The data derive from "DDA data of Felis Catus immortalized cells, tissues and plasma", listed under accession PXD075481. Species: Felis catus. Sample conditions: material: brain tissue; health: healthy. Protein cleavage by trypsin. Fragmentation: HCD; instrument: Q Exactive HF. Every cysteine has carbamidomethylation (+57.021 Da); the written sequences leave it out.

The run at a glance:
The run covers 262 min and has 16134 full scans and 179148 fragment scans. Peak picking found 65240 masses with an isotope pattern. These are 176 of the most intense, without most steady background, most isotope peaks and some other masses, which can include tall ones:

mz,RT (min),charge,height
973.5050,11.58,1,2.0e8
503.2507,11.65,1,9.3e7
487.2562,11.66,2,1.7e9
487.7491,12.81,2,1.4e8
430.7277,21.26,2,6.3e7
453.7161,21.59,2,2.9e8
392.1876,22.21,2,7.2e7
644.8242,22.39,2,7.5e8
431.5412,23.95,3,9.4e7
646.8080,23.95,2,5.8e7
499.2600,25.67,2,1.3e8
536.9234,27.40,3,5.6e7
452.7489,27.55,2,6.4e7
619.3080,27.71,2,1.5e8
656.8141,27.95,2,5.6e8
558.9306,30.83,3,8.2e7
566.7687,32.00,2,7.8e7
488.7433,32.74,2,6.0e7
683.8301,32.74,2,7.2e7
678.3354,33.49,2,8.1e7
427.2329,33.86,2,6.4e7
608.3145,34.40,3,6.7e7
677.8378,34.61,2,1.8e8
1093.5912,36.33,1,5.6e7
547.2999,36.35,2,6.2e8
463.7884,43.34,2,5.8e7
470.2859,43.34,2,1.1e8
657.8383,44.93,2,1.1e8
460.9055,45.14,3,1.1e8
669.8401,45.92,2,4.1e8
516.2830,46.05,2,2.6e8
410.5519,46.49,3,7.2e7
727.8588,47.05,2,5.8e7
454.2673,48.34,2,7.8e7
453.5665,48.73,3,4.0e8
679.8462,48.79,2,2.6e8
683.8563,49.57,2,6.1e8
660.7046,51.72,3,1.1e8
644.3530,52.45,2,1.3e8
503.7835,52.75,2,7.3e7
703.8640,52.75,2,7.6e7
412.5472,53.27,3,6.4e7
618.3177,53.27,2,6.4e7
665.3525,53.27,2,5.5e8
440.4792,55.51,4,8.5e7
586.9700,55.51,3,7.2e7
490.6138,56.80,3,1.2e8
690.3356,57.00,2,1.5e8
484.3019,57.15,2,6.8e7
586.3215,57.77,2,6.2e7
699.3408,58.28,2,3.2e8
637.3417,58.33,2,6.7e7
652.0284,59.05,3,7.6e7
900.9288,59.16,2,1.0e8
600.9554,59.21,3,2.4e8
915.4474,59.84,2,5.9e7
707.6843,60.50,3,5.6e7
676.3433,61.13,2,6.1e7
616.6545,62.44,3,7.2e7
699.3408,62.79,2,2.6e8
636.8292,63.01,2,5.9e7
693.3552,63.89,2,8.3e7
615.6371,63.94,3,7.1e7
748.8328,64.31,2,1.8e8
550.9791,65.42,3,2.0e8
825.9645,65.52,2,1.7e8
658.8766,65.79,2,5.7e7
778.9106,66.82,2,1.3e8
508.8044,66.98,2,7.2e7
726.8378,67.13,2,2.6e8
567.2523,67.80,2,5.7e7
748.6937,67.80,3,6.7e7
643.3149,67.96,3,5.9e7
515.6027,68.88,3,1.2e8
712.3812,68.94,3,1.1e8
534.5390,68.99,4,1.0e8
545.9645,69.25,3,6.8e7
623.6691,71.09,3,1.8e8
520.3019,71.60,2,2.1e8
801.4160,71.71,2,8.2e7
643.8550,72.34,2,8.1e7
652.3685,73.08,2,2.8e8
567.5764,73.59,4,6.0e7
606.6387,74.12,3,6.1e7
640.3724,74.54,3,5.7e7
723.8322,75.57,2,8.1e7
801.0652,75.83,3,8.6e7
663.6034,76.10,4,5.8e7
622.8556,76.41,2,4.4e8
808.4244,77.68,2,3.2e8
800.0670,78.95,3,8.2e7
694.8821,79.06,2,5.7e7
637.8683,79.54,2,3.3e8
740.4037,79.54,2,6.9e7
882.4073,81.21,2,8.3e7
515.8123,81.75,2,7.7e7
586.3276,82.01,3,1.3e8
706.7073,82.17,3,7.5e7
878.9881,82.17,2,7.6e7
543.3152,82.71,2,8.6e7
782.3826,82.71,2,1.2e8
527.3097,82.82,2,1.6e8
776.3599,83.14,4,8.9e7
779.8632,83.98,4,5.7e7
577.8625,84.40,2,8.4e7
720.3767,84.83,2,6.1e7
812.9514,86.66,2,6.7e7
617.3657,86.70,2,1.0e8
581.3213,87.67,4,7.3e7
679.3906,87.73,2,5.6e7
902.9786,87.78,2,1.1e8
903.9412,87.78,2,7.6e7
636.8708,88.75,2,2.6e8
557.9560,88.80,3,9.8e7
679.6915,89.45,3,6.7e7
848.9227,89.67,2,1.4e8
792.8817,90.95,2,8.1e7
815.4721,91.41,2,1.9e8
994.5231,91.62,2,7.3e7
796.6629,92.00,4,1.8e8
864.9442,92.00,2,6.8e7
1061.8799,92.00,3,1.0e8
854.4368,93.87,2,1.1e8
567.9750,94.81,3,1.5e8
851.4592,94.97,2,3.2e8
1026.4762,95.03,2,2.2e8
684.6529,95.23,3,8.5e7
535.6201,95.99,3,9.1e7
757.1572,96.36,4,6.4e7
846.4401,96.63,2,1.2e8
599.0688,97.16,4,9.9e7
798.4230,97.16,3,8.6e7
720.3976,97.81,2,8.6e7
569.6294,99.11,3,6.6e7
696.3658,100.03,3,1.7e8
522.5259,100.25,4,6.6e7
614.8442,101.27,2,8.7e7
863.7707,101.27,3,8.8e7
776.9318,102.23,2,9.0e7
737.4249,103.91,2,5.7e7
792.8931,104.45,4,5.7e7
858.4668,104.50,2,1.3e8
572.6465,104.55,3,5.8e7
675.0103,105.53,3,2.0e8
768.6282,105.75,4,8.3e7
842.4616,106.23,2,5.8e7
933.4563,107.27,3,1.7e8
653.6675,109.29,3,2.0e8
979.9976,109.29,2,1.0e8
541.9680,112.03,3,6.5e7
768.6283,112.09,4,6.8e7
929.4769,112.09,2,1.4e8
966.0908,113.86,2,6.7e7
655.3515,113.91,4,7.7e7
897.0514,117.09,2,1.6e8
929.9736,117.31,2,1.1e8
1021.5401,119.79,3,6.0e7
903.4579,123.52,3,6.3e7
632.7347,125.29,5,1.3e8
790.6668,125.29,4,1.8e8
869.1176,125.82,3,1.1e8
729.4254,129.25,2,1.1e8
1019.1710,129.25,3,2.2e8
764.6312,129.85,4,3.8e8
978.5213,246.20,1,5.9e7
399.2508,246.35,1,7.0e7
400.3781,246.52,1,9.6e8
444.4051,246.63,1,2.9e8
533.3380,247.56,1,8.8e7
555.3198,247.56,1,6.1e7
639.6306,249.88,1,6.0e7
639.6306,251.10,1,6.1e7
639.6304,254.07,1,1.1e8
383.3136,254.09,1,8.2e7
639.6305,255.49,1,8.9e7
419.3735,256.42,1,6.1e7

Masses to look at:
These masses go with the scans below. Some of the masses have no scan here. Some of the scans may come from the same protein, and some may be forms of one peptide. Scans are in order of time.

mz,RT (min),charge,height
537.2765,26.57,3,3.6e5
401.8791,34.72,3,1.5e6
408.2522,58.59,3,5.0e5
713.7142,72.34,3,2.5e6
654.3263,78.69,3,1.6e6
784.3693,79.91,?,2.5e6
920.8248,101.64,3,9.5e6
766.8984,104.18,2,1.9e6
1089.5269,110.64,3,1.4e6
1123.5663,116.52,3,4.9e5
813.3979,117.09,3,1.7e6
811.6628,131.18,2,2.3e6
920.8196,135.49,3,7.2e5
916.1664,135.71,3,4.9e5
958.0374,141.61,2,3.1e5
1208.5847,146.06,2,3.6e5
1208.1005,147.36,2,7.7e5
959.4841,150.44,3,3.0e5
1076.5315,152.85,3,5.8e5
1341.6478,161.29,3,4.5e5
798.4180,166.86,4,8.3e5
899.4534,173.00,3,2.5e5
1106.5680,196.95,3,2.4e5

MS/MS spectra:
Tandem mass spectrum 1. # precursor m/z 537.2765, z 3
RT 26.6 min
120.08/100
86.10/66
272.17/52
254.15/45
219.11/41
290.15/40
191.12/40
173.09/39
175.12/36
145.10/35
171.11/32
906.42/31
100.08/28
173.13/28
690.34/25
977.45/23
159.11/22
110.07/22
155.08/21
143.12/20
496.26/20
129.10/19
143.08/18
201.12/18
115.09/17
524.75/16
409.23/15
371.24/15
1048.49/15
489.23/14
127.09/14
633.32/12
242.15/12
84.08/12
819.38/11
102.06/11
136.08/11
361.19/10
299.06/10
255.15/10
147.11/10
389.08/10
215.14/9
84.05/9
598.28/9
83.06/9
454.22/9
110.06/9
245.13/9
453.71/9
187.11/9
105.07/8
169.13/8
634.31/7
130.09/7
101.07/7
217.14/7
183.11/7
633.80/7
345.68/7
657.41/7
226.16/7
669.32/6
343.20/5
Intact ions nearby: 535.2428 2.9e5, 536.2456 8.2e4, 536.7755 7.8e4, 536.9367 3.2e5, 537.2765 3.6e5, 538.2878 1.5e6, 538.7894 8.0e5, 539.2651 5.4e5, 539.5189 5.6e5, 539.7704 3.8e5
Peptide: (pyro)-QASVFSFGLGTQAASR
ID confidence: about even, 45%
Protein: Collagen type VI alpha 3 chain (COL6A3, A0ABI7X184), if the peptide is right
Assigned peaks:
ion	m/z
a1+	84.05
imm L/I	86.10
imm F	120.08
a2+	155.08
y1+	175.12
y7++	345.68
y6+	633.32
y7+	690.34
b10+	977.45

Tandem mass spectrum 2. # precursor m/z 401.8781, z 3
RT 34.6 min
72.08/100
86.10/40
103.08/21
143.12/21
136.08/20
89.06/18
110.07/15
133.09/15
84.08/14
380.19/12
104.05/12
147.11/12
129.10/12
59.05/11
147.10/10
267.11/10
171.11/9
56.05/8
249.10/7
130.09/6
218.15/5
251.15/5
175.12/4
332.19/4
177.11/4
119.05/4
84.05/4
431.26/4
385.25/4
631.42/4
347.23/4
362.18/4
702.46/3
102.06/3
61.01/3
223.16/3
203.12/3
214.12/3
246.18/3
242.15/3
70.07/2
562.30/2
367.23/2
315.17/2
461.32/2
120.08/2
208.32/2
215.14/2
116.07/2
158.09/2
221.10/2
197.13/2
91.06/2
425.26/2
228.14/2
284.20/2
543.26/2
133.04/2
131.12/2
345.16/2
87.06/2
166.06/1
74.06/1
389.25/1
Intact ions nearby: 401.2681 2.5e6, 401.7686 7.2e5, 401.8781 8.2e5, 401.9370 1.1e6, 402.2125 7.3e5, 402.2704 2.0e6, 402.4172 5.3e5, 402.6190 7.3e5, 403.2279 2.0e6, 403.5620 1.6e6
Peptide: EHLYVMVNAK
ID confidence: almost certain, 99%
Protein: Methylosome subunit pICln (CLNS1A, A0ABI8AGU2)
Assigned peaks:
ion	m/z
imm V	72.08
y1++	74.06
imm E-H2O	84.05
imm K-NH3	84.08
imm L/I	86.10
imm N	87.06
a1+	102.06
imm M	104.05
imm H	110.07
y1-H2O+	129.10
y1-NH3+	130.09
imm Y	136.08
y1+	147.11
int VN	214.12
y2+	218.15
int HL-CO	223.16
b2-H2O+	249.10
int HL	251.15
b2+	267.11
y3-NH3+	315.17
y3+	332.19
int MVN	345.16
b3-H2O+	362.18
b3+	380.19
y4+	431.26
b4+	543.26
y5+	562.30

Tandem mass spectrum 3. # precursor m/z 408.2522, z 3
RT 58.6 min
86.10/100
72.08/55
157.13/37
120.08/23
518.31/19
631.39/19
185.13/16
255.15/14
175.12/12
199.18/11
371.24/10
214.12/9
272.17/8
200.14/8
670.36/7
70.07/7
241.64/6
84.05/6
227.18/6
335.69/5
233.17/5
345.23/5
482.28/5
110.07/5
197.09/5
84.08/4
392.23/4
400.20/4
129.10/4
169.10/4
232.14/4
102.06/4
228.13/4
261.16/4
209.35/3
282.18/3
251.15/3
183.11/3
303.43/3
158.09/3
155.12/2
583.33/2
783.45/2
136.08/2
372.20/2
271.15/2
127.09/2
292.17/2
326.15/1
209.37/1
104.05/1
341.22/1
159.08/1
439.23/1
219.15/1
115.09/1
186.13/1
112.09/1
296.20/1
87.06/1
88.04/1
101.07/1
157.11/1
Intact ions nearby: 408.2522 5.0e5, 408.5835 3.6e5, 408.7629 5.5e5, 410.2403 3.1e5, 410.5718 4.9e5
Peptide: VNLLLSTHLGR
ID confidence: almost certain, 99%
Protein: Glycosyl hydrolase family 13 catalytic domain-containing protein (SLC3A2, A0ABI8A966)
Assigned peaks:
ion	m/z
imm V	72.08
imm L/I	86.10
imm N	87.06
imm H	110.07
imm R-NH3	112.09
y1-NH3+	158.09
y1+	175.12
a2+	186.13
b2-NH3+	197.09
int LL-CO	199.18
int NL-CO	200.14
b2+	214.12
int LL	227.18
int NL	228.13
y2+	232.14
y4++	241.64
int HL	251.15
y5++	292.17
int STH	326.15
y6++	335.69
int NLL	341.22
y3+	345.23
y7++	392.23
int LSTH	439.23
y4+	482.28
y5+	583.33
y6+	670.36
y7+	783.45

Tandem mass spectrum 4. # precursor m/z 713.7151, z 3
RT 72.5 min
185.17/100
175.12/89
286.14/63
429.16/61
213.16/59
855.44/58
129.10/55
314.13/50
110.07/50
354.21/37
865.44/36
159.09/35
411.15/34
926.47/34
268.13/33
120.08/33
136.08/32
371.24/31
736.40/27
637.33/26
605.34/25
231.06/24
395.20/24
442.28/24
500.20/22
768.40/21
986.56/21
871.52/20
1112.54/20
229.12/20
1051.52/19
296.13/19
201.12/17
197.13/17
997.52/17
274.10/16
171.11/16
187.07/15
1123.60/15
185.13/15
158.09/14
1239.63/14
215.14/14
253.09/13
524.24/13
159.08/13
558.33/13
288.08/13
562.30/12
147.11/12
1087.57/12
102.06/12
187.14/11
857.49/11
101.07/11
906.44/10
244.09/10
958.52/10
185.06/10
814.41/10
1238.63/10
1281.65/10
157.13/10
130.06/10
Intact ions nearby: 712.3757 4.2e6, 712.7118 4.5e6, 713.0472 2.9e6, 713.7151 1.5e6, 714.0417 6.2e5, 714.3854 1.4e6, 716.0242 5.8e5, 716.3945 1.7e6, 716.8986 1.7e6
Peptide: IGDLLAFQGHEEGDLAGLKR
ID confidence: highly likely, 90%
Protein: Glycosyl hydrolase family 13 catalytic domain-containing protein (SLC3A2, A0ABI8A966)
Assigned peaks:
ion	m/z
imm Q	101.07
imm E	102.06
imm H	110.07
imm F	120.08
y1-NH3+	158.09
b2+	171.11
y1+	175.12
b3-H2O+	268.13
b3+	286.14
y15++	814.41
y9+	958.52
y10+	1087.57
y12+	1281.65
Another precursor seems to contribute: DDGSWEVIEGYR [z=2] - b2+ 231.06, b3+ 288.08, y3+ 395.20, y4+ 524.24, y5+ 637.33, y7+ 865.44, y8+ 1051.52

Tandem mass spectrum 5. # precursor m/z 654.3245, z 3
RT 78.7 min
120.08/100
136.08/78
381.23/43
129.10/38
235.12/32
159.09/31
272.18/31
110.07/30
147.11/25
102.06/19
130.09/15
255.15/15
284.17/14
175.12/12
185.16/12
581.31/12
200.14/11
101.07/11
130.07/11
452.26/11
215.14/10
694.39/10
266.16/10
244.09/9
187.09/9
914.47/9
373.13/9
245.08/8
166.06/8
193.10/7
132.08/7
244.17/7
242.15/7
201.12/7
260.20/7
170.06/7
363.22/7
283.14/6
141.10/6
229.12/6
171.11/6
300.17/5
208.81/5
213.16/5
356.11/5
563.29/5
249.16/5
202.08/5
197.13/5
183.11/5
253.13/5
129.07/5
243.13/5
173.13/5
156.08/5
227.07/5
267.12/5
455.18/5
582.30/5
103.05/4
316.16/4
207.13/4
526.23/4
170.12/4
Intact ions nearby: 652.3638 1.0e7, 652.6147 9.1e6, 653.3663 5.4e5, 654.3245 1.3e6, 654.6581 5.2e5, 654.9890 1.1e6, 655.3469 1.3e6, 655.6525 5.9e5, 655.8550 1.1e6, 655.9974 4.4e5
Peptide: WIQDEVEFGYIEAPHK
ID confidence: almost certain, 99%
Protein: Protein-arginine deiminase (PADI2, A0ABI8AK59)
Assigned peaks:
ion	m/z
imm Q	101.07
imm E	102.06
imm H	110.07
imm F	120.08
y1-H2O+	129.10
y1-NH3+	130.09
imm Y	136.08
y1+	147.11
imm W	159.09
int EV-CO	201.12
int PH-CO	207.13
int IE-CO	215.14
int DE-H2O	227.07
int EV	229.12
int PH	235.12
int IQ	242.15
int IE	243.13
int QD	244.09
int DE	245.08
y2-H2O+	266.16
a2+	272.18
y2+	284.17
b2+	300.17
y3-H2O+	363.22
int QDE	373.13
y3+	381.23
y4+	452.26
b4-NH3+	526.23
y5-H2O+	563.29
y5+	581.31
y6+	694.39
y8+	914.47

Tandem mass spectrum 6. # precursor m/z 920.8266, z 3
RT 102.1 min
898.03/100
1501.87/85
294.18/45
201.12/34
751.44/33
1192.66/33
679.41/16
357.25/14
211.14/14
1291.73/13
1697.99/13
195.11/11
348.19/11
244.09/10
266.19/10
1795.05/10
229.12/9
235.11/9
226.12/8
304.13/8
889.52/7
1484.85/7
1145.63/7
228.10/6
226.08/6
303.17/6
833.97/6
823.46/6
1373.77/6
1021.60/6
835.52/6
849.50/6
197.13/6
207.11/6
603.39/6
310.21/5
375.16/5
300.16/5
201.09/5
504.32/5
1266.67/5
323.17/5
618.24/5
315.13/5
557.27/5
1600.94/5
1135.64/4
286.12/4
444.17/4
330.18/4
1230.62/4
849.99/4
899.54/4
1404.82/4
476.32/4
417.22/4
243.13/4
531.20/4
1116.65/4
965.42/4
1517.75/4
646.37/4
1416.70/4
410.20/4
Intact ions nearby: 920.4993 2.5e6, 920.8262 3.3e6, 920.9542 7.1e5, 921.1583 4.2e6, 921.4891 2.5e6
Peptide: unassigned

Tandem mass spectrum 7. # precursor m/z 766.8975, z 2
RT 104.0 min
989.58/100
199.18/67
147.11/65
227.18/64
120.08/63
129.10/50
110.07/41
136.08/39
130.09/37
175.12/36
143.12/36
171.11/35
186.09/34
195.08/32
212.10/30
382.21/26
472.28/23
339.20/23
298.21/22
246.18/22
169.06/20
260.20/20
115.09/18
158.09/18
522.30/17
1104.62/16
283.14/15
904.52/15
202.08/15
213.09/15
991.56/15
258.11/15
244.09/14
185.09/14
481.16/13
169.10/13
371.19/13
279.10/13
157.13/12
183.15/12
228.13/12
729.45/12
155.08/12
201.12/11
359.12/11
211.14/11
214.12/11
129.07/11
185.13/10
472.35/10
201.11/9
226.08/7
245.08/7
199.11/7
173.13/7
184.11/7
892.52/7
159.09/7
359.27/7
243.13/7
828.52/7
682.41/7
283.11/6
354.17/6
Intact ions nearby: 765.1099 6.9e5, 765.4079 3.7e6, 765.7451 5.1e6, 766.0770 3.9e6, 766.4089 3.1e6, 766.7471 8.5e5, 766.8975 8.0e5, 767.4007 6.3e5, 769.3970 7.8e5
Peptide: GQNEDPGSLLSLFR
ID confidence: highly likely, 90%
Protein: Glycosyl hydrolase family 13 catalytic domain-containing protein (SLC3A2, A0ABI8A966)
Assigned peaks:
ion	m/z
imm F	120.08
a2+	158.09
b2-NH3+	169.06
y1+	175.12
b2+	186.09
b3-NH3+	283.11
int NED	359.12
y4+	522.30
y8+	892.52
y9+	989.58
y10+	1104.62

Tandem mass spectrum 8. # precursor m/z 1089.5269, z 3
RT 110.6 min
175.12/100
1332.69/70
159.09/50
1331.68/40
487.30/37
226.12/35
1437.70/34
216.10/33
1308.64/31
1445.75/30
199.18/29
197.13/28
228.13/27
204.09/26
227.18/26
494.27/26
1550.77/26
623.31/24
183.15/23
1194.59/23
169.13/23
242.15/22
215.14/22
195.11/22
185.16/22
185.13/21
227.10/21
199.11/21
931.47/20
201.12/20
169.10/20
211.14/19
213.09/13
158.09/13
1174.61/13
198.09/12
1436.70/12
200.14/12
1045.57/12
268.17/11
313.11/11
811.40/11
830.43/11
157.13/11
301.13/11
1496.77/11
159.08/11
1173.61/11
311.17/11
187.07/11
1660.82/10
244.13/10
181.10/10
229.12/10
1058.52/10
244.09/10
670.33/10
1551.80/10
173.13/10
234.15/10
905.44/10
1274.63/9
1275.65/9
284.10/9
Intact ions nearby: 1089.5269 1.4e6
Peptide: KSQELQSQLSQCNNALENSEELLEFATR
ID confidence: highly likely, 90%
Protein: Fibronectin type III and SPRY domain containing 1 like (FSD1L, A0ABI7WT30)
Assigned peaks:
ion	m/z
y1-NH3+	158.09
y1+	175.12
b2-NH3+	199.11
y4+	494.27
y5+	623.31
y14++	811.40
y10+	1194.59
y11+	1308.64
y12+	1437.70
y13+	1550.77

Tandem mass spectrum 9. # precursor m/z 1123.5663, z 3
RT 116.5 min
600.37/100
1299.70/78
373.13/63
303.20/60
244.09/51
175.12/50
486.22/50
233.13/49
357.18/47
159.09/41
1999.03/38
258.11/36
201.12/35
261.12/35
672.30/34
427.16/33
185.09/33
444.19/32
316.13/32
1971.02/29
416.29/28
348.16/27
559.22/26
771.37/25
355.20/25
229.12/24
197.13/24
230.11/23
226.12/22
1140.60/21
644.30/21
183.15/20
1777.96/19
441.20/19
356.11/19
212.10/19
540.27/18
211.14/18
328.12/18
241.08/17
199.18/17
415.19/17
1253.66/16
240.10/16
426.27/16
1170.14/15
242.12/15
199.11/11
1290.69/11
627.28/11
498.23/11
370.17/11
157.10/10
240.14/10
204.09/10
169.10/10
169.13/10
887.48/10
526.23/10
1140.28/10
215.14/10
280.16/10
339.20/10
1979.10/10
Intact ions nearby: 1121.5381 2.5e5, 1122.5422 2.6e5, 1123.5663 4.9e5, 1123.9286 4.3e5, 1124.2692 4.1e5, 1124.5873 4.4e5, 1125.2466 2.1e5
Peptide: LDQEWVPYSTTASLYIRPTFIGTEPSLGVK
ID confidence: highly likely, 90%
Protein: Branched-chain-amino-acid aminotransferase (BCAT1, A0ABI7XPE7)
Assigned peaks:
ion	m/z
imm W	159.09
a2+	201.12
b2+	229.12
y3+	303.20
int PYS	348.16
int PSLG	355.20
b3+	357.18
int DQE	373.13
y4+	416.29
int QEW	444.19
b4+	486.22
int DQEW	559.22
y6+	600.37
a5+	644.30
b5+	672.30
b6+	771.37
y9+	887.48
y24-H2O++	1290.69
y24++	1299.70
y16+	1777.96

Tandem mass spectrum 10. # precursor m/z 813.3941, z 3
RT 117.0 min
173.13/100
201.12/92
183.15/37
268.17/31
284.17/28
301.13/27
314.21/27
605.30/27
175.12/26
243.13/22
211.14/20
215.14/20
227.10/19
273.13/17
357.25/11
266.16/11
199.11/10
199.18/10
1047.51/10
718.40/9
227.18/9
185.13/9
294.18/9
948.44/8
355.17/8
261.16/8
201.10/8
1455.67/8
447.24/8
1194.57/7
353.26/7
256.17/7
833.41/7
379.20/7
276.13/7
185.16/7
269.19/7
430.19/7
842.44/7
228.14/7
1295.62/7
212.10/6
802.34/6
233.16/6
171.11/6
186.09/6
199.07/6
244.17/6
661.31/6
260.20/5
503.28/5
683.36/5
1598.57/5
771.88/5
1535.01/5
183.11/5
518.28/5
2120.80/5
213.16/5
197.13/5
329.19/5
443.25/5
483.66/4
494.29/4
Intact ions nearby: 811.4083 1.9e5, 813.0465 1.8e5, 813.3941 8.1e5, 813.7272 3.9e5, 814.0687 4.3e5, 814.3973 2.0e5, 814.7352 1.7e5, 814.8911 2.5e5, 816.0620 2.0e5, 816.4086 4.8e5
Peptide: SLLEPLGLCCTFVDDISAYHK
ID confidence: almost certain, 99%
Protein: Protein-arginine deiminase (PADI2, A0ABI8AK59)
Assigned peaks:
ion	m/z
int LG	171.11
a2+	173.13
b2-H2O+	183.11
int PL-CO	183.15
int EP-CO	199.11
int LL-CO	199.18
b2+	201.12
int PL	211.14
int LE-CO	215.14
int EP	227.10
int LL	227.18
int LE	243.13
y2-H2O+	266.16
int PLG	268.17
int YH-CO	273.13
y2+	284.17
int YH	301.13
b3+	314.21
b4+	443.25
y3+	447.24
y4+	518.28
y5+	605.30
y6+	718.40
y7+	833.41
y8+	948.44
y9+	1047.51
y10+	1194.57
y11+	1295.62
y12+	1455.67

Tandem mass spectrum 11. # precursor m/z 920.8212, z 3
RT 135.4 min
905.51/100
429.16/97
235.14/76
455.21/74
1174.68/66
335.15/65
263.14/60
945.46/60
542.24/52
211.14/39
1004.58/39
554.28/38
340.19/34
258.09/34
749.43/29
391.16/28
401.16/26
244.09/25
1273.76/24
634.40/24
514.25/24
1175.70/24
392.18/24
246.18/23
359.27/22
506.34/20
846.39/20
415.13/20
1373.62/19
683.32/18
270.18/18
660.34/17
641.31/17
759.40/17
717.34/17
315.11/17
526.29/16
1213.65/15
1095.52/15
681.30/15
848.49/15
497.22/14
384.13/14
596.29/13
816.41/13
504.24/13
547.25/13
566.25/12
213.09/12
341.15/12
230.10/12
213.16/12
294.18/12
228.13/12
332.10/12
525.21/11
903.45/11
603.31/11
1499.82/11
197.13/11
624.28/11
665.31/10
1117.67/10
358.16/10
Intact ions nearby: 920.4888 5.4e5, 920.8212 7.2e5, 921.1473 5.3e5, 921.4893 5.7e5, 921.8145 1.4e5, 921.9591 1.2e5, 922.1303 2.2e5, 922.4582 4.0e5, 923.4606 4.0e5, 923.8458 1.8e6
Peptide: no reliable match

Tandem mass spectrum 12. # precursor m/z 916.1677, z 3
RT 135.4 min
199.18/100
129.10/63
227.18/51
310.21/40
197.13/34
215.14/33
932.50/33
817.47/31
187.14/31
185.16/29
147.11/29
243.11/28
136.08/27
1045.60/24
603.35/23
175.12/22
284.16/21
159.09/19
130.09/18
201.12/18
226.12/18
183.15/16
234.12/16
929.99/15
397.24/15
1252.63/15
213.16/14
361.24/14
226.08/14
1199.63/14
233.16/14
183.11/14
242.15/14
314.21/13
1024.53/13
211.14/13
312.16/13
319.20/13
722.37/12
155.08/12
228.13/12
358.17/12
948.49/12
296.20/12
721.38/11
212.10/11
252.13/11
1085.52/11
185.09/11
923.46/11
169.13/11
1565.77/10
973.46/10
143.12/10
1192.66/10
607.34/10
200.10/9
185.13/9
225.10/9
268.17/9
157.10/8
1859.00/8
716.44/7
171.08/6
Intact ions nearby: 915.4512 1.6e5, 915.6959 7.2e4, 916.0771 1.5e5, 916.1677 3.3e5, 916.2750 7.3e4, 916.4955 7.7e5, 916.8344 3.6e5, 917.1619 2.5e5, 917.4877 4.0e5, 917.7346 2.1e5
Peptide: IISTLANKNDEIQNFIDTLNQTLK
ID confidence: highly likely, 90%
Protein: Fibronectin type III and SPRY domain containing 1 like (FSD1L, A0ABI7WT30)
Assigned peaks:
ion	m/z
y1-H2O+	129.10
y1-NH3+	130.09
y1+	147.11
a2+	199.18
b2+	227.18
b3-H2O+	296.20
b3+	314.21
y3+	361.24
b4-H2O+	397.24
y5+	603.35
y6+	716.44
y7+	817.47
y8+	932.50
y9+	1045.60
y10+	1192.66
b11+	1199.63

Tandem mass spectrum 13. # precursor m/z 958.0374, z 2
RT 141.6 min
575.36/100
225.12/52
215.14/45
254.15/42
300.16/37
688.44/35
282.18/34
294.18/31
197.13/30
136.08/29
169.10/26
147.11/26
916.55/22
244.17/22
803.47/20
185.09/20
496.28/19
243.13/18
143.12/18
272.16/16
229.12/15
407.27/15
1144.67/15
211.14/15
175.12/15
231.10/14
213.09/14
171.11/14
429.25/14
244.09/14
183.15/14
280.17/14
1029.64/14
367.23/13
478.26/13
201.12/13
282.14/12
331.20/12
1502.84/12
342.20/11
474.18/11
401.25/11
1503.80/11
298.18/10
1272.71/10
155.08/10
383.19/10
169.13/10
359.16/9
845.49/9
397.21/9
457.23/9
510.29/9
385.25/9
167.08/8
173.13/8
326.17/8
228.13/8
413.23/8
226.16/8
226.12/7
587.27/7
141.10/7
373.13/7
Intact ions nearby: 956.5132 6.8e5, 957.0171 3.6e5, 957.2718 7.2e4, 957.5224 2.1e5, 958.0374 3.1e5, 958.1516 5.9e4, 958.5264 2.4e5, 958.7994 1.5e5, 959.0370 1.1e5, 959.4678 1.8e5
Peptide: ELGLTEQDIIDLPALFK
ID confidence: almost certain, 99%
Protein: Protein-arginine deiminase (PADI2, A0ABI8AK59)
Assigned peaks:
ion	m/z
int PA-CO	141.10
int LG-CO	143.12
y1+	147.11
int PA	169.10
int LG	171.11
int LP-CO	183.15
int DI-CO	201.12
int LP	211.14
int TE-H2O	213.09
a2+	215.14
b2-H2O+	225.12
int DI	229.12
int TE	231.10
b2+	243.13
int QD	244.09
a3+	272.16
b3-H2O+	282.14
int LPA	282.18
y2+	294.18
b3+	300.16
int DLP	326.17
int DII	342.20
int TEQ	359.16
int EQD	373.13
int LGLT	385.25
int DLPA	397.21
y3+	407.27
int PALF	429.25
int DIID	457.23
int TEQD	474.18
b5-H2O+	496.28
y5+	575.36
y6+	688.44
y7+	803.47
y8+	916.55
y9+	1029.64
y10+	1144.67
y11+	1272.71

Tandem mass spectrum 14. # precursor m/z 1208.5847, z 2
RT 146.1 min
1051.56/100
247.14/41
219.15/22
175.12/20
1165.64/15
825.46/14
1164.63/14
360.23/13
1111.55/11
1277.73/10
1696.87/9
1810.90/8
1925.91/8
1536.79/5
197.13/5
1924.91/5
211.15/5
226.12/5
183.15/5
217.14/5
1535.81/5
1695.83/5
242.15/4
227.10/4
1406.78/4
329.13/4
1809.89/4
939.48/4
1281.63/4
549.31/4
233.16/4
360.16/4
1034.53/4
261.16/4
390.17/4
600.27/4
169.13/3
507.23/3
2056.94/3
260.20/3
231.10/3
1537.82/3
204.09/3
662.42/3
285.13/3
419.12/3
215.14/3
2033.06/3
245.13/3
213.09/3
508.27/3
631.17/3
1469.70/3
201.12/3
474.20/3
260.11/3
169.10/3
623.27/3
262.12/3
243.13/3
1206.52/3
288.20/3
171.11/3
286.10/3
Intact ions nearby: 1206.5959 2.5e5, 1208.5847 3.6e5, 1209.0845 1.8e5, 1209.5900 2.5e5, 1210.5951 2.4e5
Peptide: VFIMDN(deam)CEELIPEYLNFIR
ID confidence: about even, 60%
Alternatives: VFIMDNCEELIPEYLNFIR as its M+1 isotope (less likely, 30%)
Protein: Heat shock protein 90 alpha family class A member 1 (HSP90AA1, A0ABI7XXT9)
Assigned peaks, assuming the first:
ion	m/z
y1+	175.12
int IP-CO	183.15
int IP	211.15
int EL-CO	215.14
int IM-CO	217.14
a2+	219.15
int PE	227.10
int FI-CO	233.16
int EL	243.13
int IM	245.13
b2+	247.14
int FI	261.16
int NF	262.12
y2+	288.20
int IMD	360.16
b3+	360.23
int PEY	390.17
int CEE	419.12
y4+	549.31
y6+	825.46
y8-NH3+	1034.53
y8+	1051.56
y9+	1164.63
y9+ iso1	1165.64
y10+	1277.73
y11+	1406.78
y12+	1535.81
y13+	1695.83
y15+	1925.91
y16+	2056.94

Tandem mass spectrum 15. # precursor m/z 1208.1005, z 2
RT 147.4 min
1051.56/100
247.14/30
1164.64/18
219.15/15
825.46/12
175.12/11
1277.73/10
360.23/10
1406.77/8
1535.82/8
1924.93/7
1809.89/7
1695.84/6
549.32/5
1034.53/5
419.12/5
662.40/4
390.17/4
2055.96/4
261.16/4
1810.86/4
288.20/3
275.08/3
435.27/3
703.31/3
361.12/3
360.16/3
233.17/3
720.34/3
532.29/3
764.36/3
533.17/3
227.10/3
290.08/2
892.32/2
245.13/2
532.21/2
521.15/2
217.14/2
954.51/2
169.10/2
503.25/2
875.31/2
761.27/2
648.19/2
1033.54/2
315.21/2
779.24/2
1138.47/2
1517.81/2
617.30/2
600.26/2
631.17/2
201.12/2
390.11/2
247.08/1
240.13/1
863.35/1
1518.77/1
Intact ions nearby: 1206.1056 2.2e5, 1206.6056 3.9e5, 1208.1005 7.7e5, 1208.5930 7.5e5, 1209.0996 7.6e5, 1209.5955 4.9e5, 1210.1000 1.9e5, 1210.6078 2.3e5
Peptide: VFIMDNCEELIPEYLNFIR
ID confidence: almost certain, 99%
Protein: Heat shock protein 90 alpha family class A member 1 (HSP90AA1, A0ABI7XXT9)
Assigned peaks:
ion	m/z
y1+	175.12
int IM-CO	217.14
a2+	219.15
int PE	227.10
int FI-CO	233.17
int IM	245.13
int MD	247.08
b2+	247.14
int FI	261.16
int NC	275.08
y2+	288.20
int CE	290.08
int IMD	360.16
b3+	360.23
int MDN	361.12
int DNC	390.11
int PEY	390.17
int CEE	419.12
y3+	435.27
int IPEY	503.25
int MDNC	521.15
int CEEL	532.21
y4-NH3+	532.29
int NCEE	533.17
y4+	549.32
int PEYLN	617.30
y5+	662.40
b6-NH3+	703.31
b6+	720.34
int PEYLNF	764.36
y6+	825.46
b7-NH3+	863.35
y7+	954.51
y8-H2O+	1033.54
y8-NH3+	1034.53
y8+	1051.56
b9+	1138.47
y9+	1164.64
y10+	1277.73
y11+	1406.77
y12-H2O+	1517.81
y12-NH3+	1518.77
y12+	1535.82
y13+	1695.84
y14+	1809.89
y15+	1924.93
y16+	2055.96

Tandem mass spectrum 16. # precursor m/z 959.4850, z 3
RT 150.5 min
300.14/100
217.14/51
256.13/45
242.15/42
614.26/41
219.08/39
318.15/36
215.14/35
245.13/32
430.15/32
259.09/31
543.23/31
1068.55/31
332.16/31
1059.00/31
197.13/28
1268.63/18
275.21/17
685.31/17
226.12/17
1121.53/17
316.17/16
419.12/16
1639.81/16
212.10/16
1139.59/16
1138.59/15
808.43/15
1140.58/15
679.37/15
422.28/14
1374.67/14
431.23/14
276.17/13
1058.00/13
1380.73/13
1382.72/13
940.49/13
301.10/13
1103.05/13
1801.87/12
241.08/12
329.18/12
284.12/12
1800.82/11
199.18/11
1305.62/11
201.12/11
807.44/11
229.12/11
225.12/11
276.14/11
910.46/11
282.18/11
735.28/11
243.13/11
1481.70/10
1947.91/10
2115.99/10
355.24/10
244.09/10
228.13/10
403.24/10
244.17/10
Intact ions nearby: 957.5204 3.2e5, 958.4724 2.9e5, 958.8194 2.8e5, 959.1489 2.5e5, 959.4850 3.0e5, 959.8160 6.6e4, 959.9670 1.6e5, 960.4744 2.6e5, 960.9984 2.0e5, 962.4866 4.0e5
Peptide: no reliable match
Some peaks fit a peptide that may have been co-isolated: VSMILQSPAFCEELESMIQEQFKK [z=3] - y2+ 275.21, b3+ 318.15, y3+ 422.28, b4+ 431.23, y5+ 679.37, y6+ 807.44, y9+ 1138.59

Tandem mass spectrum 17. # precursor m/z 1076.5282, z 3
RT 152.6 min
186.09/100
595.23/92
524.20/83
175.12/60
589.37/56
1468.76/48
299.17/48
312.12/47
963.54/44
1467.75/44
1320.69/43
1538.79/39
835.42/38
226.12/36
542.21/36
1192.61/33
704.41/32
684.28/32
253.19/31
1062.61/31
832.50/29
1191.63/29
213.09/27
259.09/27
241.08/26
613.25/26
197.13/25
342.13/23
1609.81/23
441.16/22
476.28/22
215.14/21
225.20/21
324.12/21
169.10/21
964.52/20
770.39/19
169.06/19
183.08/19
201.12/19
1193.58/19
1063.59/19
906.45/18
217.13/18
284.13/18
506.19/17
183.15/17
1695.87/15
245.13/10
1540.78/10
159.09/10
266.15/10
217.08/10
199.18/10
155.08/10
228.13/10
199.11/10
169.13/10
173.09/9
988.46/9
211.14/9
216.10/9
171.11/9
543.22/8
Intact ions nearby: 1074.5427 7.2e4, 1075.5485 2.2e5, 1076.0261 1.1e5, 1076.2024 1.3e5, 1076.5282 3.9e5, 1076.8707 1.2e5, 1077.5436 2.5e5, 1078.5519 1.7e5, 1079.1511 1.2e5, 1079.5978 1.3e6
Peptide: GQLFPFSLGSDFHVATFALTNAAPMTPSFR
ID confidence: about even, 60%
Protein: Endonuclease domain containing 1 (ENDOD1, A0ABI7XBC2), if the peptide is right
Assigned peaks:
ion	m/z
b2-NH3+	169.06
y1+	175.12
b2+	186.09
y4-NH3++	245.13
b3+	299.17
y7+	835.42
y8+	906.45
y16+	1695.87

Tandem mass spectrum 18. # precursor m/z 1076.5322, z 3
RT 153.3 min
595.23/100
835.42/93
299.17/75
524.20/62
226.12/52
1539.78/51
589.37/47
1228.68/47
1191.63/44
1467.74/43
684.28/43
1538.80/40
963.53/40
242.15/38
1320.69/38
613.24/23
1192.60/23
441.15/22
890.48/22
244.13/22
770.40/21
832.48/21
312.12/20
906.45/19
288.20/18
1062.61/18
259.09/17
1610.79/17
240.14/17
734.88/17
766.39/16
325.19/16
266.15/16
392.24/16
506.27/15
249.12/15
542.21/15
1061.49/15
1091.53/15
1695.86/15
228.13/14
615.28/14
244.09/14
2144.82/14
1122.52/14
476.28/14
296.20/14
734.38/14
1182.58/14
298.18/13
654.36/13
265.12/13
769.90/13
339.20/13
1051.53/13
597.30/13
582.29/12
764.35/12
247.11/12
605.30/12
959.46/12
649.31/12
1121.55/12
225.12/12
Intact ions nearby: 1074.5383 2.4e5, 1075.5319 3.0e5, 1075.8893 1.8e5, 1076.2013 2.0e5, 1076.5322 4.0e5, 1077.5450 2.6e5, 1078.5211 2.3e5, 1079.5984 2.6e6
Peptide: GQLFPFSLGSDFHVATFALTNAAPMTPSFR
ID confidence: highly likely, 90%
Protein: Endonuclease domain containing 1 (ENDOD1, A0ABI7XBC2)
Assigned peaks:
ion	m/z
b3+	299.17
y4+	506.27
y7+	835.42
b8+	890.48
y8+	906.45
y10+	1091.53
y11+	1192.60
y16+	1695.86

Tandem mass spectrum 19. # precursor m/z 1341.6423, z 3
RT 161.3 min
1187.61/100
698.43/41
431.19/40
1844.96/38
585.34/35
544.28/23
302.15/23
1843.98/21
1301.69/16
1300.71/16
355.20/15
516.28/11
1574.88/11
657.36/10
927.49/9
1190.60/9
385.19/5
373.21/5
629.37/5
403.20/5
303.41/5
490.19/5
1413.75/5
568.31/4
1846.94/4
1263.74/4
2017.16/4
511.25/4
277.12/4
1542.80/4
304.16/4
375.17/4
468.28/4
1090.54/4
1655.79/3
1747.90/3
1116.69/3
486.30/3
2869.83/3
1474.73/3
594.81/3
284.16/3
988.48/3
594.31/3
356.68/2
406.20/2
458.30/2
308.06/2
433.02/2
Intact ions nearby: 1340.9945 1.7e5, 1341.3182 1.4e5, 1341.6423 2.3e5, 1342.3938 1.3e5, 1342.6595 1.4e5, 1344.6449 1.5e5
Peptide: TLSAISSSTDPTSYEGFGPFMPGFEIIPYNDLPALER as its M+3 isotope
ID confidence: highly likely, 90%
Protein: Ornithine aminotransferase (OAT, A0ABI7WPD1)
Assigned peaks:
ion	m/z
int FE	277.12
b3-H2O+	284.16
int FGP	302.15
y2+	304.16
b4-H2O+	355.20
b4+	373.21
int PYN	375.17
int PGFE	431.19
a5+	458.30
b5-H2O+	468.28
b5+	486.30
int PYND	490.19
int PGFEI	544.28
y5-NH3+	568.31
y5+	585.34
y10++	594.31
int PGFEII	657.36
y6+	698.43
y8+	927.49
y9+	1090.54
y10+	1187.61
y11+	1300.71
y12+	1413.75
y13+	1542.80
y16+	1843.98

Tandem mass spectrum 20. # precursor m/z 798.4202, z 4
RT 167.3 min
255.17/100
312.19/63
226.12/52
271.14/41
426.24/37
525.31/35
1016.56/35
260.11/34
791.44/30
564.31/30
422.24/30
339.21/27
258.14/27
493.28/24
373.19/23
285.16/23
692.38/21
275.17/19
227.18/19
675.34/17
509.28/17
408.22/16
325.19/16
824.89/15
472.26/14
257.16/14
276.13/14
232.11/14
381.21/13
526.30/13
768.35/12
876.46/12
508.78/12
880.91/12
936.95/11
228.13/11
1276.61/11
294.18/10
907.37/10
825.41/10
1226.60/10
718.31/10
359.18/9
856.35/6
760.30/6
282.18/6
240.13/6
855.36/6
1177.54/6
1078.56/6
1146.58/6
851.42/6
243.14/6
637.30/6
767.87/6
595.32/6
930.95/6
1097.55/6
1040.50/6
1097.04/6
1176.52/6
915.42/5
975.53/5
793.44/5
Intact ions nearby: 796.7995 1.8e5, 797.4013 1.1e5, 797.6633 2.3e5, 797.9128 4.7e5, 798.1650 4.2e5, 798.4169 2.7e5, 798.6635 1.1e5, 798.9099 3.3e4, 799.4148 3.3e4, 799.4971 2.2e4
Peptide: LLGNVLVCVLAHHFGHDFNQQVQAAFQK
ID confidence: about even, 40%
Assigned peaks:
ion	m/z
b2+	227.18
y2-H2O+	257.16
y2-NH3+	258.14
int GNV	271.14
y2+	275.17
int LGN	285.16
int VCV	359.18
int LVC	373.19
b4-NH3+	381.21
y3+	422.24
int VLVC	472.26
y4+	493.28
y5+	564.31
y6-NH3+	675.34
y6+	692.38
y7+	791.44
b23+++	876.46

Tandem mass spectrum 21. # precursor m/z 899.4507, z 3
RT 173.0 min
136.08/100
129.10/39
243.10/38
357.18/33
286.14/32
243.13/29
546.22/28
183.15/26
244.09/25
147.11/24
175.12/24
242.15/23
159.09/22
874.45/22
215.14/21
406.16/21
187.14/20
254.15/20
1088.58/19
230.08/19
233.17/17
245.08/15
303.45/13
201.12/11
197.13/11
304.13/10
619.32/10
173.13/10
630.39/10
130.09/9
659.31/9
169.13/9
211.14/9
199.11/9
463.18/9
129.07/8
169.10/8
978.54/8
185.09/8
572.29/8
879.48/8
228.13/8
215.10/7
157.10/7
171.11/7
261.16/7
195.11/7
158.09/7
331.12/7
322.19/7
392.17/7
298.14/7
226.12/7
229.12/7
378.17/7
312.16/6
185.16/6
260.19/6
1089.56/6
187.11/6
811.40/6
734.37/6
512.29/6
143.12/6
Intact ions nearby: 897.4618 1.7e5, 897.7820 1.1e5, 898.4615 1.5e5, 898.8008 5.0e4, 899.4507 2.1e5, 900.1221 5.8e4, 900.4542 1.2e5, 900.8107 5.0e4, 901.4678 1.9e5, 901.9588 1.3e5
Peptide: VADQAELEEIAFDSSLVFIPAEFR
ID confidence: highly likely, 90%
Protein: Collagen type VI alpha 3 chain (COL6A3, A0ABI7X184)
Assigned peaks:
ion	m/z
a2+	143.12
y1-NH3+	158.09
b2+	171.11
y1+	175.12
y3++	226.12
b3+	286.14
y2+	322.19
y5+	619.32
y7+	879.48
y8+	978.54

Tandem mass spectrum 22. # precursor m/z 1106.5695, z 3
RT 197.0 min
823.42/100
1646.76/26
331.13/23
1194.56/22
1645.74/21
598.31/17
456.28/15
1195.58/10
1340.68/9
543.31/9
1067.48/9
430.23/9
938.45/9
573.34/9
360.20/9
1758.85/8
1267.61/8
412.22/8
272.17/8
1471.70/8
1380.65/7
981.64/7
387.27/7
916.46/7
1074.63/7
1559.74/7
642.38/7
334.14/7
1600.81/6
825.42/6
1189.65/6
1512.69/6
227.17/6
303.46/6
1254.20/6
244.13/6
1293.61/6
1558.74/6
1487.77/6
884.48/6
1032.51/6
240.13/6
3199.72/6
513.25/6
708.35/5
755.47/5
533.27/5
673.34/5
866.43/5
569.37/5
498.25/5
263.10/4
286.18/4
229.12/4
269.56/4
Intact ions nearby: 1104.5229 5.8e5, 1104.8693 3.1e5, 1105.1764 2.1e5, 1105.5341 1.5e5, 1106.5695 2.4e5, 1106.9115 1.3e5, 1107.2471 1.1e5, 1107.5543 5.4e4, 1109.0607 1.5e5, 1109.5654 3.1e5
Peptide: SVKDLVILLYETALLSSGFSLEDPQTHANR as its M+1 isotope
ID confidence: about even, 40%
Protein: Heat shock protein 90 alpha family class A member 1 (HSP90AA1, A0ABI7XXT9), if the peptide is right
Assigned peaks:
ion	m/z
int IL	227.17
int DL	229.12
int KD	244.13
int TAL	286.18
y3+	360.20
y7++	412.22
b4+	430.23
int VKDL	456.28
b5+	543.31
y5+	598.31
b6+	642.38
y6-H2O+	708.35
b7+	755.47
y7+	823.42
y8+	938.45
b9+	981.64
y9+	1067.48
y11+	1267.61
y13+	1471.70
y14+	1558.74
y14+ iso1	1559.74
y15+	1645.74
y15+ iso1	1646.76
y16+	1758.85

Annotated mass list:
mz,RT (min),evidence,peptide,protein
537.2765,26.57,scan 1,(pyro)-QASVFSFGLGTQAASR (only a guess),"COL6A3, if the peptide is right"
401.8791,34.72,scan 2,EHLYVMVNAK,CLNS1A
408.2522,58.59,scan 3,VNLLLSTHLGR,SLC3A2
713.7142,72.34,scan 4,IGDLLAFQGHEEGDLAGLKR,SLC3A2
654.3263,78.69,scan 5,WIQDEVEFGYIEAPHK,PADI2
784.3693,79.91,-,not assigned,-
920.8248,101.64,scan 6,not assigned,-
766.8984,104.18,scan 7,GQNEDPGSLLSLFR,SLC3A2
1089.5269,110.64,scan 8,KSQELQSQLSQCNNALENSEELLEFATR,FSD1L
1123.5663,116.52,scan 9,LDQEWVPYSTTASLYIRPTFIGTEPSLGVK,BCAT1
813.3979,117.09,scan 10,SLLEPLGLCCTFVDDISAYHK,PADI2
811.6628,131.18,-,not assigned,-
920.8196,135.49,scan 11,not assigned,-
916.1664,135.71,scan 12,IISTLANKNDEIQNFIDTLNQTLK,FSD1L
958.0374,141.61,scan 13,ELGLTEQDIIDLPALFK,PADI2
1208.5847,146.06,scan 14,VFIMDN(deam)CEELIPEYLNFIR (uncertain),HSP90AA1
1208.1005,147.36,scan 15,VFIMDNCEELIPEYLNFIR,HSP90AA1
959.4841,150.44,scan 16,not assigned,-
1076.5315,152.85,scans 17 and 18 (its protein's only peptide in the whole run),GQLFPFSLGSDFHVATFALTNAAPMTPSFR,ENDOD1 (rests on one peptide)
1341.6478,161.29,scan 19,TLSAISSSTDPTSYEGFGPFMPGFEIIPYNDLPALER as its M+3 isotope,OAT
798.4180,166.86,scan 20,LLGNVLVCVLAHHFGHDFNQQVQAAFQK (only a guess),-
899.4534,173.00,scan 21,VADQAELEEIAFDSSLVFIPAEFR,COL6A3
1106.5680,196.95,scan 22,SVKDLVILLYETALLSSGFSLEDPQTHANR as its M+1 isotope (only a guess),"HSP90AA1, if the peptide is right"

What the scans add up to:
- Scans 3, 4 and 7: 3 peptides of Glycosyl hydrolase family 13 catalytic domain-containing protein (SLC3A2, A0ABI8A966). These scans cover residues 129-148, 414-427 and 491-501 of its 528 residues.
- Scans 5, 10 and 13: 3 peptides of Protein-arginine deiminase (PADI2, A0ABI8AK59). These scans cover residues 348-363, 558-574 and 620-640 of its 665 residues.
- Scans 8 and 12: 2 peptides of Fibronectin type III and SPRY domain containing 1 like (FSD1L, A0ABI7WT30). These scans cover residues 24-47 and 89-116 of its 510 residues.